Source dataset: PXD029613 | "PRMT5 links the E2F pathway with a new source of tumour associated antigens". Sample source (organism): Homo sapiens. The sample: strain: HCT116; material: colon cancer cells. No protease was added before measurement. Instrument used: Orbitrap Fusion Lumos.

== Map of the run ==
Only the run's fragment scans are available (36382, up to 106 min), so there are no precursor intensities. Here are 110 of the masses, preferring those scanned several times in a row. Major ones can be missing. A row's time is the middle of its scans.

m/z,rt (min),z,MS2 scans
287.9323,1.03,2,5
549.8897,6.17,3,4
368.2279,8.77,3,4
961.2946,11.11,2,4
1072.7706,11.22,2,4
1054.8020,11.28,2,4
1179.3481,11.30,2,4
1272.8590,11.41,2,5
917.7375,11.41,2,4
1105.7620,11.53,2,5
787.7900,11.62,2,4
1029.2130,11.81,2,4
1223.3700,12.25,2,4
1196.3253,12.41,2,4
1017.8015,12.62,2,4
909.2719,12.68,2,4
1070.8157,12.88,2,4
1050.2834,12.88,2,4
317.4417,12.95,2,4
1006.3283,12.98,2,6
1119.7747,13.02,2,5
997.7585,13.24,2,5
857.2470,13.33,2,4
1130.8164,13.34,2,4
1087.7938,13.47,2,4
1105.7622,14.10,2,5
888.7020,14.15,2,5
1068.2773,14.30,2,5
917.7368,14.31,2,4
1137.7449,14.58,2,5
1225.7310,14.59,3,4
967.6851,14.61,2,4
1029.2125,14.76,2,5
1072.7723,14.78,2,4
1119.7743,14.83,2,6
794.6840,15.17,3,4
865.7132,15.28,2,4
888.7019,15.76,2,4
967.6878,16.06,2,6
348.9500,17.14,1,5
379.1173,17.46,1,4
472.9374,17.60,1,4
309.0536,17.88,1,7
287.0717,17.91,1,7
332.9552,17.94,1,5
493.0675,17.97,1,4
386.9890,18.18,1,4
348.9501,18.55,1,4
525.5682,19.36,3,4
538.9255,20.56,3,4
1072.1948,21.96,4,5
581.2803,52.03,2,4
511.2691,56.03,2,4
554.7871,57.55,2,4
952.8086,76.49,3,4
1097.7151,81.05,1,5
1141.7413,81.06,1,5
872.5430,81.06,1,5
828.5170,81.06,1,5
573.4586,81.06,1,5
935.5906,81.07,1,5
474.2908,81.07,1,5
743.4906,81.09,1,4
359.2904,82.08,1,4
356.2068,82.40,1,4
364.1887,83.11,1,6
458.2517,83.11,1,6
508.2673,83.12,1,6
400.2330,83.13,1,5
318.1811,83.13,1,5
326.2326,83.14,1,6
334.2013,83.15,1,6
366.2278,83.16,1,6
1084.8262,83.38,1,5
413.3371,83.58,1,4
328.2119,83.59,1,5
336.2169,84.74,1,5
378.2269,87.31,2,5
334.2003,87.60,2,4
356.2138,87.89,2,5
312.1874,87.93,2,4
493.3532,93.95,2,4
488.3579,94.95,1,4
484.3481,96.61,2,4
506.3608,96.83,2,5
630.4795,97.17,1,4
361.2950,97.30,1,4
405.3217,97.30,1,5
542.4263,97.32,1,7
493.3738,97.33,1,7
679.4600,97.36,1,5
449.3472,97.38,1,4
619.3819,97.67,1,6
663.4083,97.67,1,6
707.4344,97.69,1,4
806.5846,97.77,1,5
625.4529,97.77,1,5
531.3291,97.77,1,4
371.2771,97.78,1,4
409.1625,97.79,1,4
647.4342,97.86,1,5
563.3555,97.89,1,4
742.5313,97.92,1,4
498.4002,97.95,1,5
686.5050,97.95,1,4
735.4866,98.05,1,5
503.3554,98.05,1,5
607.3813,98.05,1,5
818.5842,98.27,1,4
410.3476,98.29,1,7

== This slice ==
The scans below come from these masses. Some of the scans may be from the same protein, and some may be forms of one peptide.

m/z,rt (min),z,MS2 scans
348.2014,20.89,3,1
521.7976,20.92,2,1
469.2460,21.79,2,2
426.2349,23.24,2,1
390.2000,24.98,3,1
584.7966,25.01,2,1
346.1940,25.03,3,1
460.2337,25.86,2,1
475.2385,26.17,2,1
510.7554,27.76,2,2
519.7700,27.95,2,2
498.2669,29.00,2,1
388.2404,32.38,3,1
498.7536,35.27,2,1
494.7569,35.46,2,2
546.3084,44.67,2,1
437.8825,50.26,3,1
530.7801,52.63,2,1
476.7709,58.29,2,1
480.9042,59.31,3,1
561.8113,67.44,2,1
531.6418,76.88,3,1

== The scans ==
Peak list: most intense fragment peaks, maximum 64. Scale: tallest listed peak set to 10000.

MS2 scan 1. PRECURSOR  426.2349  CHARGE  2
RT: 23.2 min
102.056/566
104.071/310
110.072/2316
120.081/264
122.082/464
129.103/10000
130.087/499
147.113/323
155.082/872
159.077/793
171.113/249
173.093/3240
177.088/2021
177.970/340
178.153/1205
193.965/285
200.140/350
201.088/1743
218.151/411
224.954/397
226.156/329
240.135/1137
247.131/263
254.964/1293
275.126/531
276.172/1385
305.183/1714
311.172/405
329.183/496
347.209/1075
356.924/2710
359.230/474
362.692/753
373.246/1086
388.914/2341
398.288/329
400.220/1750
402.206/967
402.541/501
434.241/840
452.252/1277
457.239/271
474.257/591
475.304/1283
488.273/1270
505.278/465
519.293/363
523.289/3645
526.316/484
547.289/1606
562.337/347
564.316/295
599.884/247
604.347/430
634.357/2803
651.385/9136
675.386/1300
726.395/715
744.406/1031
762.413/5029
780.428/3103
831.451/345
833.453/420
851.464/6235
Interpretation: AEKAFKSA (0.99)
Fragment annotation:
102.056	imm(E)
120.081	imm(F)
159.077	y2-H2O
173.093	a2
177.088	y2
200.140	int KA
201.088	b2
276.172	int FK
305.183	y3
311.172	b3-H2O
329.183	b3
347.209	int KAF
400.220	b4
434.241	y4-H2O
452.252	y4
475.304	int KAFK
505.278	y5-H2O
519.293	a5
523.289	y5
547.289	b5
634.357	y6-NH3
651.385	y6
675.386	b6
744.406	b7-H2O
762.413	b7
780.428	y7
851.464	p

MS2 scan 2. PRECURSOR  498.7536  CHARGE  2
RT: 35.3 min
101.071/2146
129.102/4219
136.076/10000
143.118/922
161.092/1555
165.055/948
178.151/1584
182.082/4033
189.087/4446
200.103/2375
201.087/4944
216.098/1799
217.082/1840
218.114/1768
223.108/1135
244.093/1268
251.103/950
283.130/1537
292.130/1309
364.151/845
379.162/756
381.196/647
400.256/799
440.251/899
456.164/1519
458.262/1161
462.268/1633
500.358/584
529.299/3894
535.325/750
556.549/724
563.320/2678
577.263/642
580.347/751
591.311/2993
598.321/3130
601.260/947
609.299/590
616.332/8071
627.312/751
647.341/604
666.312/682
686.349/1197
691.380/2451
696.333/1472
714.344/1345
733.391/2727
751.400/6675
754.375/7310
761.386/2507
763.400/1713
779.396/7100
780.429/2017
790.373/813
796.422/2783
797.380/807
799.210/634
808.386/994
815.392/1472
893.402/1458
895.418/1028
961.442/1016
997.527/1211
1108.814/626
Interpretation: SEKLASYQA (0.99)
Fragment annotation:
101.071	imm(Q)
136.076	imm(Y)
189.087	a2
200.103	y2-H2O
201.087	y2-NH3
217.082	b2
218.114	y2
223.108	int SY-CO
251.103	int SY
292.130	int YQ
364.151	y3-NH3
379.162	int SYQ
381.196	b7-H2O++
400.256	int KLAS
440.251	b4-H2O
458.262	b4
529.299	b5
598.321	b6-H2O
616.332	b6
751.400	a7
761.386	b7-H2O
763.400	y7-NH3
779.396	b7
780.429	y7

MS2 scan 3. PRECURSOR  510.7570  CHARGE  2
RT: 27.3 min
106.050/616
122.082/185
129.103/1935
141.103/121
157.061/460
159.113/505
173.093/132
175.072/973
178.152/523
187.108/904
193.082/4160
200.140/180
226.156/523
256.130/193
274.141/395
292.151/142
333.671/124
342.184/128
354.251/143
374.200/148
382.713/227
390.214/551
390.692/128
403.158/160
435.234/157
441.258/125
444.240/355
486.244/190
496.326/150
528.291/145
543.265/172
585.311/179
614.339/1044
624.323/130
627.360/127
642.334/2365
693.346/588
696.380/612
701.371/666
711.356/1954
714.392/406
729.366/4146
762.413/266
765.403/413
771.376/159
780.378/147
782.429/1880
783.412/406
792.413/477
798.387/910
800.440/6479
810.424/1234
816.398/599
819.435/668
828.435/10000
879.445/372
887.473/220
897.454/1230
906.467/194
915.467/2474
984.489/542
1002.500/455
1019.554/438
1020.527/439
Interpretation: NSRLNGSVSS (0.99)
Fragment annotation:
106.050	y1
159.113	int SV-CO
175.072	y2-H2O
187.108	int SV
193.082	y2
274.141	y3-H2O
292.151	y3
441.258	int RLNG
585.311	b5
614.339	a6
624.323	b6-H2O
642.334	b6
701.371	a7
711.356	b7-H2O
729.366	b7
800.440	a8
810.424	b8-H2O
819.435	y8
828.435	b8
887.473	a9
897.454	b9-H2O
906.467	y9
915.467	b9

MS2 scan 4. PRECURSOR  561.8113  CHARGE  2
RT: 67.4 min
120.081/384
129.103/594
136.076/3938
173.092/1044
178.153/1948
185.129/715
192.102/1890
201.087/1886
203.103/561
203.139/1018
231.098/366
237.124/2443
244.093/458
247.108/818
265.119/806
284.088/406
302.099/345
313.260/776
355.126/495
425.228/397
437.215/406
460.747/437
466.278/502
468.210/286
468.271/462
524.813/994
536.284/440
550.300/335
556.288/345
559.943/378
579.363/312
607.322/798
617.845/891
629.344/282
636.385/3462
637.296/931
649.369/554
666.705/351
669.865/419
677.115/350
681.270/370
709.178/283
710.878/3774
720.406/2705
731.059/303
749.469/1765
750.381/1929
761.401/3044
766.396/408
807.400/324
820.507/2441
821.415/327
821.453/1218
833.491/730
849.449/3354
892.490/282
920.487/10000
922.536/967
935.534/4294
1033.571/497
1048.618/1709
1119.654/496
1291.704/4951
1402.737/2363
Interpretation: AEIDAHLVALA (0.99)
Fragment annotation:
173.092	a2
185.129	y2-H2O
201.087	b2
203.139	y2
425.228	b8++
437.215	int IDAH
460.747	b9++
637.296	b6
750.381	b7
821.453	a8
849.449	b8
892.490	a9
920.487	b9
922.536	y9
1033.571	b10

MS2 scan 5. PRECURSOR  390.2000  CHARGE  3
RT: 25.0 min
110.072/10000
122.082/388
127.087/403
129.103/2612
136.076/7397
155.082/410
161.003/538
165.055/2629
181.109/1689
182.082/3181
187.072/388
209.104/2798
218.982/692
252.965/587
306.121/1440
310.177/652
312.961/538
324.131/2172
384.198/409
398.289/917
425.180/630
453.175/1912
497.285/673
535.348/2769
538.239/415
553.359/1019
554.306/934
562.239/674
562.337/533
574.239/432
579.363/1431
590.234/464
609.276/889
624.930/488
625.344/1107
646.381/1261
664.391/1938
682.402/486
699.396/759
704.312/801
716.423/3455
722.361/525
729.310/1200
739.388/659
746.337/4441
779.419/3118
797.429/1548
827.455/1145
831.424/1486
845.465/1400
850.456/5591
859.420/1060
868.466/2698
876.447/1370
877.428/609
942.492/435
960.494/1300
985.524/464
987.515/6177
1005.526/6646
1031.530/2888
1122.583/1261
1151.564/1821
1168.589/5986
Interpretation: HADEHRLKY (0.99)
Fragment annotation:
110.072	imm(H)
136.076	imm(Y)
181.109	a2
182.082	y1
187.072	int AD
209.104	b2
306.121	b3-H2O
310.177	y2
324.131	b3
384.198	p-H2O+++
398.289	int RLK
425.180	a4
453.175	b4
535.348	int HRLK
538.239	int DEHR
562.239	a5
562.337	y4-NH3
579.363	y4
590.234	b5
699.396	y5-NH3
716.423	y5
729.310	b6-NH3
746.337	b6
827.455	y6-H2O
831.424	a7
845.465	y6
859.420	b7
960.494	y7
987.515	b8
1031.530	y8
1168.589	p

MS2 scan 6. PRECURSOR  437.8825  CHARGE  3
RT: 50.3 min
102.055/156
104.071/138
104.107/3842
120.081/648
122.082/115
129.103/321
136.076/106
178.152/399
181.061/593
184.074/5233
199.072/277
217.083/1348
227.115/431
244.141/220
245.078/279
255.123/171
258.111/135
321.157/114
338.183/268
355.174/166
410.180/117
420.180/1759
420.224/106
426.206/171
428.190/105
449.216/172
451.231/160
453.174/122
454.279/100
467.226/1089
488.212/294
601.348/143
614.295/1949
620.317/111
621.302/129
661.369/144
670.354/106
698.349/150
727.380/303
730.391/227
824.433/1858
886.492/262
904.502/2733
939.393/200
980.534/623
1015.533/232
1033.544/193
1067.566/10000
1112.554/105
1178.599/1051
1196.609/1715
Interpretation: DESRPLFERY (0.99)
Fragment annotation:
102.055	imm(E)
120.081	imm(F)
136.076	imm(Y)
217.083	a2
244.141	int SR
245.078	b2
321.157	y2-NH3
338.183	y2
449.216	y3-H2O
454.279	int SRPL
467.226	y3
488.212	b4
614.295	y4
670.354	a6
698.349	b6
727.380	y5
824.433	y6
980.534	y7
1067.566	y8
1112.554	b9-H2O
1178.599	y9-H2O
1196.609	y9

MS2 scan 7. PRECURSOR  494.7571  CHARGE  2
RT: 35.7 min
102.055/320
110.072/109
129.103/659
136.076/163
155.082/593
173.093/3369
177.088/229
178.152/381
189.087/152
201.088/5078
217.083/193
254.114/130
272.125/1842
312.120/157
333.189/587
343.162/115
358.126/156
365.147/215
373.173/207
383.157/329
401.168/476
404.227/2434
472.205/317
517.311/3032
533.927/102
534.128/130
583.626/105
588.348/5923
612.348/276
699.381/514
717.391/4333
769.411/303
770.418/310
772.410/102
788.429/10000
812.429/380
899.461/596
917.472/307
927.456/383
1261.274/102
Interpretation: AEAEALARSA (0.99)
Fragment annotation:
102.055	imm(E)
173.093	a2
177.088	y2
201.088	b2
254.114	b3-H2O
272.125	b3
333.189	y3
373.173	a4
383.157	b4-H2O
401.168	b4
404.227	y4
472.205	b5
517.311	y5
588.348	y6
699.381	y7-H2O
717.391	y7
770.418	y8-H2O
788.429	y8
812.429	b8
899.461	b9
917.472	y9

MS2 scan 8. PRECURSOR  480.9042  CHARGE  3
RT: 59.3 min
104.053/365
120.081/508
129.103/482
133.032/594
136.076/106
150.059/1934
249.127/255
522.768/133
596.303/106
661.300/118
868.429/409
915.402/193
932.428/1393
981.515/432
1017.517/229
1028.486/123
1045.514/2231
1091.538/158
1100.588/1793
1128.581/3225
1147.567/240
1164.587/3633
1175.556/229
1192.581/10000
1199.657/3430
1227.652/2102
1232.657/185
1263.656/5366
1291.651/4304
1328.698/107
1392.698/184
Interpretation: RM[+15.9949]LEDRDLFVM (0.99)
Fragment annotation:
104.053	imm(M)
120.081	imm(F)
150.059	y1
249.127	y2
661.300	b5
868.429	b7-CH4SO
915.402	b7-NH3
932.428	b7
981.515	b8-CH4SO
1017.517	a8
1028.486	b8-NH3
1045.514	b8
1128.581	b9-CH4SO
1164.587	a9
1175.556	b9-NH3
1192.581	b9
1227.652	b10-CH4SO
1263.656	a10
1291.651	b10

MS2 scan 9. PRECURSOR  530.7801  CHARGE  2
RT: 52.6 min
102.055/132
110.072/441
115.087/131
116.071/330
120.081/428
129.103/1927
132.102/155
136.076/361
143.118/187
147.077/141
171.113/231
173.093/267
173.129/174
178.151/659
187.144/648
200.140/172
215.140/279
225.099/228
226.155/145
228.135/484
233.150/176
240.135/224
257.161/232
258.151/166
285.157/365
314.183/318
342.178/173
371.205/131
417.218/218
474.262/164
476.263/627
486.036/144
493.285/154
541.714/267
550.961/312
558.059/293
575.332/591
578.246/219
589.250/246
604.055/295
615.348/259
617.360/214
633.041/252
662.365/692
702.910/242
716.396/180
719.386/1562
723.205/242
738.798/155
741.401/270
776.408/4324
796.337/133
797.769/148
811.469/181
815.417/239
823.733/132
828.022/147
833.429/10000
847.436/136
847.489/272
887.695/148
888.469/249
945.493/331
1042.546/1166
Interpretation: GGLGGGSVRFGP (0.99)
Fragment annotation:
116.071	y1
120.081	imm(F)
143.118	int GL-CO
171.113	int GL
173.093	y2
200.140	a3
228.135	b3
257.161	a4
285.157	b4
314.183	a5
342.178	b5
371.205	b9++
417.218	y9++
476.263	y4
575.332	y5
662.365	y6
719.386	y7
741.401	b9
776.408	y8
815.417	y9-H2O
833.429	y9
888.469	b10
945.493	b11

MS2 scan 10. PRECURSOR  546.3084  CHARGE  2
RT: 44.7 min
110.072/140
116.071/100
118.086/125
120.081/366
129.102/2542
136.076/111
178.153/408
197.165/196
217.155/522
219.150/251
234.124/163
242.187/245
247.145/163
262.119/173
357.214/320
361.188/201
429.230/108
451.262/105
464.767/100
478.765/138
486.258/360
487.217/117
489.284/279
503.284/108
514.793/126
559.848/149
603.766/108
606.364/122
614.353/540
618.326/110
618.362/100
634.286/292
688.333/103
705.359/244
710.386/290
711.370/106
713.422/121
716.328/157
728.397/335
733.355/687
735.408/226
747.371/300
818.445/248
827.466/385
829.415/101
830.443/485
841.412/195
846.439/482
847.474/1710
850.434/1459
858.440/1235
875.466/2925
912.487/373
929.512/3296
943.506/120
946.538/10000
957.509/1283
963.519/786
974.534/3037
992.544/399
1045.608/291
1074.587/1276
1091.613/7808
Interpretation: KIDEKNFVV (0.99)
Fragment annotation:
118.086	y1
120.081	imm(F)
217.155	y2
242.187	b2
357.214	b3
361.188	int NFV
429.230	b7-H2O++
478.765	b8-H2O++
486.258	b4
487.217	int DEKN
489.284	int KNFV
606.364	y5
614.353	b5
710.386	b6-H2O
711.370	b6-NH3
728.397	b6
735.408	y6
847.474	a7
850.434	y7
858.440	b7-NH3
875.466	b7
946.538	a8
957.509	b8-NH3
963.519	y8
974.534	b8
1091.613	p

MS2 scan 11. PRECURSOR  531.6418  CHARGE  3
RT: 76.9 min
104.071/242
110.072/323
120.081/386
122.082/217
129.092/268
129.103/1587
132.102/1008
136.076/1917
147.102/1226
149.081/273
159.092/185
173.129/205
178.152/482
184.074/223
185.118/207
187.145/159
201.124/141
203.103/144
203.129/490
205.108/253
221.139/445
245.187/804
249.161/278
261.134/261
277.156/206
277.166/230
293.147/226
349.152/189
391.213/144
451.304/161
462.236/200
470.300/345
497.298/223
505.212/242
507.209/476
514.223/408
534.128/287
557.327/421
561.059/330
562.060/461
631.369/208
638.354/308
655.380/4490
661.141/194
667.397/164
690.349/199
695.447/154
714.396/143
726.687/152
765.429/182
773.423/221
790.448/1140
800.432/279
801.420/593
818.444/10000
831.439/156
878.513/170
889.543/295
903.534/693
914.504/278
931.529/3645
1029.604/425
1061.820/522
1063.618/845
Interpretation: no peptide assigned

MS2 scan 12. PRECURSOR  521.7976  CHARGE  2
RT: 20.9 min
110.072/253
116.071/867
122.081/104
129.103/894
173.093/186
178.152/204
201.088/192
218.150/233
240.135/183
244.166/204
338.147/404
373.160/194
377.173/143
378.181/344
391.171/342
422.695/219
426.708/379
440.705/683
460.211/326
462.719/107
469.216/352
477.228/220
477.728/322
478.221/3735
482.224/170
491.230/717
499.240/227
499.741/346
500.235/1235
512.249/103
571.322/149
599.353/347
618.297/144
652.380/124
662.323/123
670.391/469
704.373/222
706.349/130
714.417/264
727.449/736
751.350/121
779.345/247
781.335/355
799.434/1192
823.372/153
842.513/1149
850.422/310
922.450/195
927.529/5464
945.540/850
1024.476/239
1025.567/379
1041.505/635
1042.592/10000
Interpretation: AEKNKVEKP (0.99)
Fragment annotation:
116.071	y1
173.093	a2
201.088	b2
244.166	y2
571.322	b5
652.380	b6-H2O
670.391	b6
714.417	y6
799.434	b7
842.513	y7
927.529	b8
1042.592	p

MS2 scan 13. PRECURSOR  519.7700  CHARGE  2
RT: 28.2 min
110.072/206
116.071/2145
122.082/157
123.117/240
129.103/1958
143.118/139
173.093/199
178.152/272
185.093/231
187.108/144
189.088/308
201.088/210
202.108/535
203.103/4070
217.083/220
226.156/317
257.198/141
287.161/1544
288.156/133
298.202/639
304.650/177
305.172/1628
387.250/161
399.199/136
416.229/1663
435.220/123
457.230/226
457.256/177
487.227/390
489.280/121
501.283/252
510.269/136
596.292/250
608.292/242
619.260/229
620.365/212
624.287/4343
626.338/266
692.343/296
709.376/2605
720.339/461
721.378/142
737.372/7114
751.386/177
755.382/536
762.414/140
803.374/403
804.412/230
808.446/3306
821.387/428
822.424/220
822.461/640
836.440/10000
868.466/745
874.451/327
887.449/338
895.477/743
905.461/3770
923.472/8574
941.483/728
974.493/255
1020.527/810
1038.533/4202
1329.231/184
Interpretation: SENRHLVSP (0.99)
Fragment annotation:
110.072	imm(H)
116.071	y1
185.093	y2-H2O
187.108	int VS
189.088	a2
203.103	y2
217.083	b2
487.227	b4
596.292	a5
624.287	b5
709.376	a6
720.339	b6-NH3
737.372	b6
808.446	a7
822.461	y7
836.440	b7
895.477	a8
905.461	b8-H2O
923.472	b8
1038.533	p

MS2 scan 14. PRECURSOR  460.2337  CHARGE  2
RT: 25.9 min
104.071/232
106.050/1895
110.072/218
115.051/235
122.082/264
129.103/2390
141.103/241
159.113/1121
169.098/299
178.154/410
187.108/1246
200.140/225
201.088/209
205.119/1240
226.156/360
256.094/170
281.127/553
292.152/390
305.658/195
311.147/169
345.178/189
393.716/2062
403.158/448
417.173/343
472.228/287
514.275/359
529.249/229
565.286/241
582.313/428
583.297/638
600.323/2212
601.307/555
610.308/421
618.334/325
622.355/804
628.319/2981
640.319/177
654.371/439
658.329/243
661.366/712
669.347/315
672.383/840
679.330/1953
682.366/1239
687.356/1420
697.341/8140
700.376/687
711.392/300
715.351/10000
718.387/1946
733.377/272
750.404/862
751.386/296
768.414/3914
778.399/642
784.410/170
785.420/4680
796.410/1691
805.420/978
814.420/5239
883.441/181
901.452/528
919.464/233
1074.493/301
Interpretation: GGSGGRGVSVS (0.99)
Fragment annotation:
106.050	y1
115.051	b2
187.108	y2-H2O
205.119	y2
292.152	y3
305.658	b8-H2O++
472.228	b6
529.249	b7
600.323	a8
610.308	b8-H2O
628.319	b8
661.366	y7
687.356	a9
697.341	b9-H2O
700.376	y8-H2O
715.351	b9
718.387	y8
796.410	b10-H2O
805.420	y9
814.420	b10
919.464	p

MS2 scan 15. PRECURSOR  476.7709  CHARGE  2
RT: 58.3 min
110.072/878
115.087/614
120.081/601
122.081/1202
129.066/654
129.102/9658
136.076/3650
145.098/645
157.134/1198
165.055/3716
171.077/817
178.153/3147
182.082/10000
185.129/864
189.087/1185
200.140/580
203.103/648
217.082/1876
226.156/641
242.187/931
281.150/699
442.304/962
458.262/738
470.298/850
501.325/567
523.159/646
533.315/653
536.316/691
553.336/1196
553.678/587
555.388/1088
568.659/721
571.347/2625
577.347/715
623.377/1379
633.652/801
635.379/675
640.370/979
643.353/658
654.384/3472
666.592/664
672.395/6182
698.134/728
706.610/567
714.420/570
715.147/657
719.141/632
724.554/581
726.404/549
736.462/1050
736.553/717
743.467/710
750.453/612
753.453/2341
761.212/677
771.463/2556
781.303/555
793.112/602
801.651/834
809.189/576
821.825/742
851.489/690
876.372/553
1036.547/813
Interpretation: TDIKITVY (0.99)
Fragment annotation:
136.076	imm(Y)
182.082	y1
189.087	a2
217.082	b2
242.187	int IK
281.150	y2
442.304	int KITV
458.262	b4
470.298	int DIKI
553.336	b5-H2O
571.347	b5
623.377	y5
654.384	b6-H2O
672.395	b6
736.462	y6
743.467	a7
753.453	b7-H2O
771.463	b7
851.489	y7

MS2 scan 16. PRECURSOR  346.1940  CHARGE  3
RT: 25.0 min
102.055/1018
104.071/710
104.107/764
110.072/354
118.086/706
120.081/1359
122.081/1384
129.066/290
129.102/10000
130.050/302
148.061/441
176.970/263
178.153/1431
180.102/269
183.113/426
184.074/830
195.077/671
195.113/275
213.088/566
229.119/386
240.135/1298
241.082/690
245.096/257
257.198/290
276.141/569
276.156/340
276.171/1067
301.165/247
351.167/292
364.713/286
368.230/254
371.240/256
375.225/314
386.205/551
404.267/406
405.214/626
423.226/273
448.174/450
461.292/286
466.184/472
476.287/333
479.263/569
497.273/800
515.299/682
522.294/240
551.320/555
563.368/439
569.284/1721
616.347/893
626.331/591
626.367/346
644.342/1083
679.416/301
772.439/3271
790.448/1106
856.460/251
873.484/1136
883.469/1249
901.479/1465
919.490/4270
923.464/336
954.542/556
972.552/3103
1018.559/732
Interpretation: EEKKFKEV (0.99)
Fragment annotation:
102.055	a1
118.086	y1
120.081	imm(F)
229.119	y2-H2O
241.082	b2-H2O
375.225	y3
404.267	int KKF
405.214	int FKE
497.273	b4-H2O
522.294	y4
644.342	b5-H2O
772.439	b6-H2O
790.448	b6
901.479	b7-H2O
919.490	b7

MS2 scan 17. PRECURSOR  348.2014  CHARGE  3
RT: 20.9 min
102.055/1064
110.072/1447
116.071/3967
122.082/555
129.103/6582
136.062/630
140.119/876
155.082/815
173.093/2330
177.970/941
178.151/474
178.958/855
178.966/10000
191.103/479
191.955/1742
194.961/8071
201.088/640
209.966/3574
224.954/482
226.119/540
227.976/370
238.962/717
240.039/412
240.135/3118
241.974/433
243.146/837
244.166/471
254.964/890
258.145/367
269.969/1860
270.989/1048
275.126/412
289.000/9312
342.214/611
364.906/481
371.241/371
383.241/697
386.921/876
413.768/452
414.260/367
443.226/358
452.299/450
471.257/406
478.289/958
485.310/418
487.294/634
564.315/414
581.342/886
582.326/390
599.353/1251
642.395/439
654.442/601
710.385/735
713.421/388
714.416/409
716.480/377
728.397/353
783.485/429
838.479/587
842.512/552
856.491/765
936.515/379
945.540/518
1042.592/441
Interpretation: KEIANATAKP (0.85)
Fragment annotation:
102.055	imm(E)
116.071	y1
240.135	b2-H2O
244.166	y2
258.145	b2
487.294	y5
710.385	b7-H2O
728.397	b7
1042.592	p

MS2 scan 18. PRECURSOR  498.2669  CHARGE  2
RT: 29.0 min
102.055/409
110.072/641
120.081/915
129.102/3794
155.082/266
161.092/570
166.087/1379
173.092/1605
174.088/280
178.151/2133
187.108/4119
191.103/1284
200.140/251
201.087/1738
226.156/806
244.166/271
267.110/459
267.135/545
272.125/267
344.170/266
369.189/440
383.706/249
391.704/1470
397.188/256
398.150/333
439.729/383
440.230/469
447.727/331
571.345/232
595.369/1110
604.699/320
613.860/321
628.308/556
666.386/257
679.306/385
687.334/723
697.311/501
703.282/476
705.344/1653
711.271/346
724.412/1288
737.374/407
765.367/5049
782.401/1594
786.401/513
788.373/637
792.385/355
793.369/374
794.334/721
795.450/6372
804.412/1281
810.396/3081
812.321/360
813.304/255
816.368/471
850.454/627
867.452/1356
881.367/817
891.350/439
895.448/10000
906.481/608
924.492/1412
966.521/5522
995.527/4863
Interpretation: AEAEARHLV (0.99)
Fragment annotation:
102.055	imm(E)
110.072	imm(H)
173.092	a2
201.087	b2
272.125	b3
439.729	b8++
595.369	y5
628.308	b6
724.412	y6
737.374	a7
765.367	b7
795.450	y7
906.481	y8-H2O
924.492	y8
995.527	p

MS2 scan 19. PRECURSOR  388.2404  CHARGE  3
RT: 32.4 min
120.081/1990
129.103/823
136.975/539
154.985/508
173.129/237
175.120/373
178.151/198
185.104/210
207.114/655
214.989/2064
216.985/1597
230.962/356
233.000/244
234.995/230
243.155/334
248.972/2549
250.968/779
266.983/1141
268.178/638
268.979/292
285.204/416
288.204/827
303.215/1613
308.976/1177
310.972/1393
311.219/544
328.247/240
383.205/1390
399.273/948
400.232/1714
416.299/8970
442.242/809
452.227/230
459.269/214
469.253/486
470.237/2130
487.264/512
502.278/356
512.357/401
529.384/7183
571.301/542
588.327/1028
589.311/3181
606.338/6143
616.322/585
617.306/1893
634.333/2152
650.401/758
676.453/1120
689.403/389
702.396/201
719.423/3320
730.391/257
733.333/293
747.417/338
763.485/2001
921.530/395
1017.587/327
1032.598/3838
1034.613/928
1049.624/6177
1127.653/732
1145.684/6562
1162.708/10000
Interpretation: KRDSFLKRL (0.99)
Fragment annotation:
120.081	imm(F)
268.178	b2-NH3
285.204	b2
288.204	y2
383.205	b3-NH3
399.273	y3-NH3
400.232	b3
416.299	y3
459.269	a4
469.253	b4-H2O
470.237	b4-NH3
487.264	b4
512.357	y4-NH3
529.384	y4
606.338	a5
616.322	b5-H2O
617.306	b5-NH3
634.333	b5
676.453	y5
719.423	a6
730.391	b6-NH3
747.417	b6
763.485	y6
1017.587	y8-NH3
1034.613	y8
1162.708	p

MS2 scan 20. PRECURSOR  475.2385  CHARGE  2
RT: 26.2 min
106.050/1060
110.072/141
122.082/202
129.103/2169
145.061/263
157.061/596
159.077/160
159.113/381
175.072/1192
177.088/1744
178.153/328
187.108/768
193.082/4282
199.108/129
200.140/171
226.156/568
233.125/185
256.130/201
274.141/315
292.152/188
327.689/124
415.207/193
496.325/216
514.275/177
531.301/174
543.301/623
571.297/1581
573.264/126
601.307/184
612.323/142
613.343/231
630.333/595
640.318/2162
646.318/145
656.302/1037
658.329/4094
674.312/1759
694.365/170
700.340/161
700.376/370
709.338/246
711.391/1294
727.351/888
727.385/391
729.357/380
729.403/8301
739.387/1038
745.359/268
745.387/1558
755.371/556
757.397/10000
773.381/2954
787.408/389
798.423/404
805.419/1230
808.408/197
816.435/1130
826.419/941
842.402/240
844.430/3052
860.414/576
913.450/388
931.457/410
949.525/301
Interpretation: GSGGRGVSVSS (0.99)
Fragment annotation:
106.050	y1
145.061	b2
159.113	int VS-CO
175.072	y2-H2O
187.108	int VS
193.082	y2
274.141	y3-H2O
292.152	y3
415.207	b5
543.301	a7
571.297	b7
630.333	a8
640.318	b8-H2O
658.329	b8
729.403	a9
739.387	b9-H2O
757.397	b9
787.408	y9-H2O
805.419	y9
816.435	a10
826.419	b10-H2O
844.430	b10

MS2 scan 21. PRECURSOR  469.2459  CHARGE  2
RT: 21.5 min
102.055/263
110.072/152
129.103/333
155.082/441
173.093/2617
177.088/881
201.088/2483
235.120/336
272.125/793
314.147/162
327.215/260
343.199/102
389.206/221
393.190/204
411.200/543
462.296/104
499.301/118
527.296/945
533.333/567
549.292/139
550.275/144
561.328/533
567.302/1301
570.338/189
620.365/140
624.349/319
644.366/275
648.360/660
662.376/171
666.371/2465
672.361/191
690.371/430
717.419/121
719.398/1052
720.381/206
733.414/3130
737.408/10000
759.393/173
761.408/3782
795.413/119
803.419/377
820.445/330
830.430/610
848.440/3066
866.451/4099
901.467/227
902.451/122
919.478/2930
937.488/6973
Interpretation: AEAVRPHSA (0.99)
Fragment annotation:
102.055	imm(E)
110.072	imm(H)
173.093	a2
177.088	y2
201.088	b2
235.120	int PH
272.125	b3
314.147	y3
327.215	int AVR
393.190	y4-H2O
411.200	y4
499.301	a5
527.296	b5
549.292	y5-H2O
550.275	y5-NH3
567.302	y5
624.349	b6
648.360	y6-H2O
666.371	y6
719.398	y7-H2O
720.381	y7-NH3
733.414	a7
737.408	y7
761.408	b7
820.445	a8
830.430	b8-H2O
848.440	b8
866.451	y8
937.488	p

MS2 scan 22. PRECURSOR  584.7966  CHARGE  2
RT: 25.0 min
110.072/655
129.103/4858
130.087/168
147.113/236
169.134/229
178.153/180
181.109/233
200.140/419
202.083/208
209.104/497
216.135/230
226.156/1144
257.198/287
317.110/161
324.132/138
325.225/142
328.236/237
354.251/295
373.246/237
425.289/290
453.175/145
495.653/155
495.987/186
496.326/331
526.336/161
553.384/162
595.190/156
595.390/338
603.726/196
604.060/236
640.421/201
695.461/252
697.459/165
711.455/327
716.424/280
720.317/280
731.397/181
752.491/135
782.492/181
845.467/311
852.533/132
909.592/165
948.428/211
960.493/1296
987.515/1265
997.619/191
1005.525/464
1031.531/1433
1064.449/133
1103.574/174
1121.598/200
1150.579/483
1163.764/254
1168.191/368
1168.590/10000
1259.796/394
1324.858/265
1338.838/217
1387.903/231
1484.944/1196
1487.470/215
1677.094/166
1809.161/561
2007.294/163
Same neutral mass as scan 5, at another charge and at about the same time. Recurring here: that scan's b2, b3, b4, b8, y5, y6, y7 and y8.
Interpretation: HADEHRLKY (0.99)
Fragment annotation:
110.072	imm(H)
181.109	a2
209.104	b2
324.132	b3
453.175	b4
716.424	y5
845.467	y6
960.493	y7
987.515	b8
1031.531	y8
1168.590	p

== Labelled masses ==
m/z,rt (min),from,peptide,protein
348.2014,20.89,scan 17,KEIANATAKP,-
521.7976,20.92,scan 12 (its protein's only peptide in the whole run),AEKNKVEKP,LRIF1 (rests on one peptide)
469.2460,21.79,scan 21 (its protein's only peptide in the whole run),AEAVRPHSA,CNNM3 (rests on one peptide)
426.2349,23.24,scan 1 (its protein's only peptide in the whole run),AEKAFKSA,NEMF (rests on one peptide)
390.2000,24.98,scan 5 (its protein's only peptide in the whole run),HADEHRLKY,ENTPD7 (rests on one peptide)
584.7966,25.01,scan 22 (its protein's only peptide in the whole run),HADEHRLKY,ENTPD7 (rests on one peptide)
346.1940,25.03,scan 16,EEKKFKEV,DNAJC7
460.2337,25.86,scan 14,GGSGGRGVSVS,KRT19 (or a close relative)
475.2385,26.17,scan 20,GSGGRGVSVSS,KRT19 (or a close relative)
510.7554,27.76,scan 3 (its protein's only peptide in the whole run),NSRLNGSVSS,POU2AF2 (rests on one peptide)
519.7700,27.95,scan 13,SENRHLVSP,CSNK2A2
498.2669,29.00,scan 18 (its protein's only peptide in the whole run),AEAEARHLV,CALU (rests on one peptide)
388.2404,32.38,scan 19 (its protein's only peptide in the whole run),KRDSFLKRL,ALG2 (rests on one peptide)
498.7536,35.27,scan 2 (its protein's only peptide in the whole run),SEKLASYQA,MYC (rests on one peptide)
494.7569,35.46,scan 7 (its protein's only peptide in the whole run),AEAEALARSA,SLC12A9 (rests on one peptide)
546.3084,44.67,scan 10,KIDEKNFVV,RAD23B
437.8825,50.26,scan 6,DESRPLFERY,DOHH
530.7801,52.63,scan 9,GGLGGGSVRFGP,KRT19 (or a close relative)
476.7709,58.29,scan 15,TDIKITVY,OARD1
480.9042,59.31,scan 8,RM[+15.9949]LEDRDLFVM,EIF3A
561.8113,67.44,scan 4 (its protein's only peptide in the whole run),AEIDAHLVALA,PSMA6 (rests on one peptide)
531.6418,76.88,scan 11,not assigned,-

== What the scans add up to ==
- Scans 9, 14 and 20: 3 peptides of Keratin, type I cytoskeletal 19 (KRT19, P08727). These scans cover residues 16-27 and 38-49 of its 400 residues.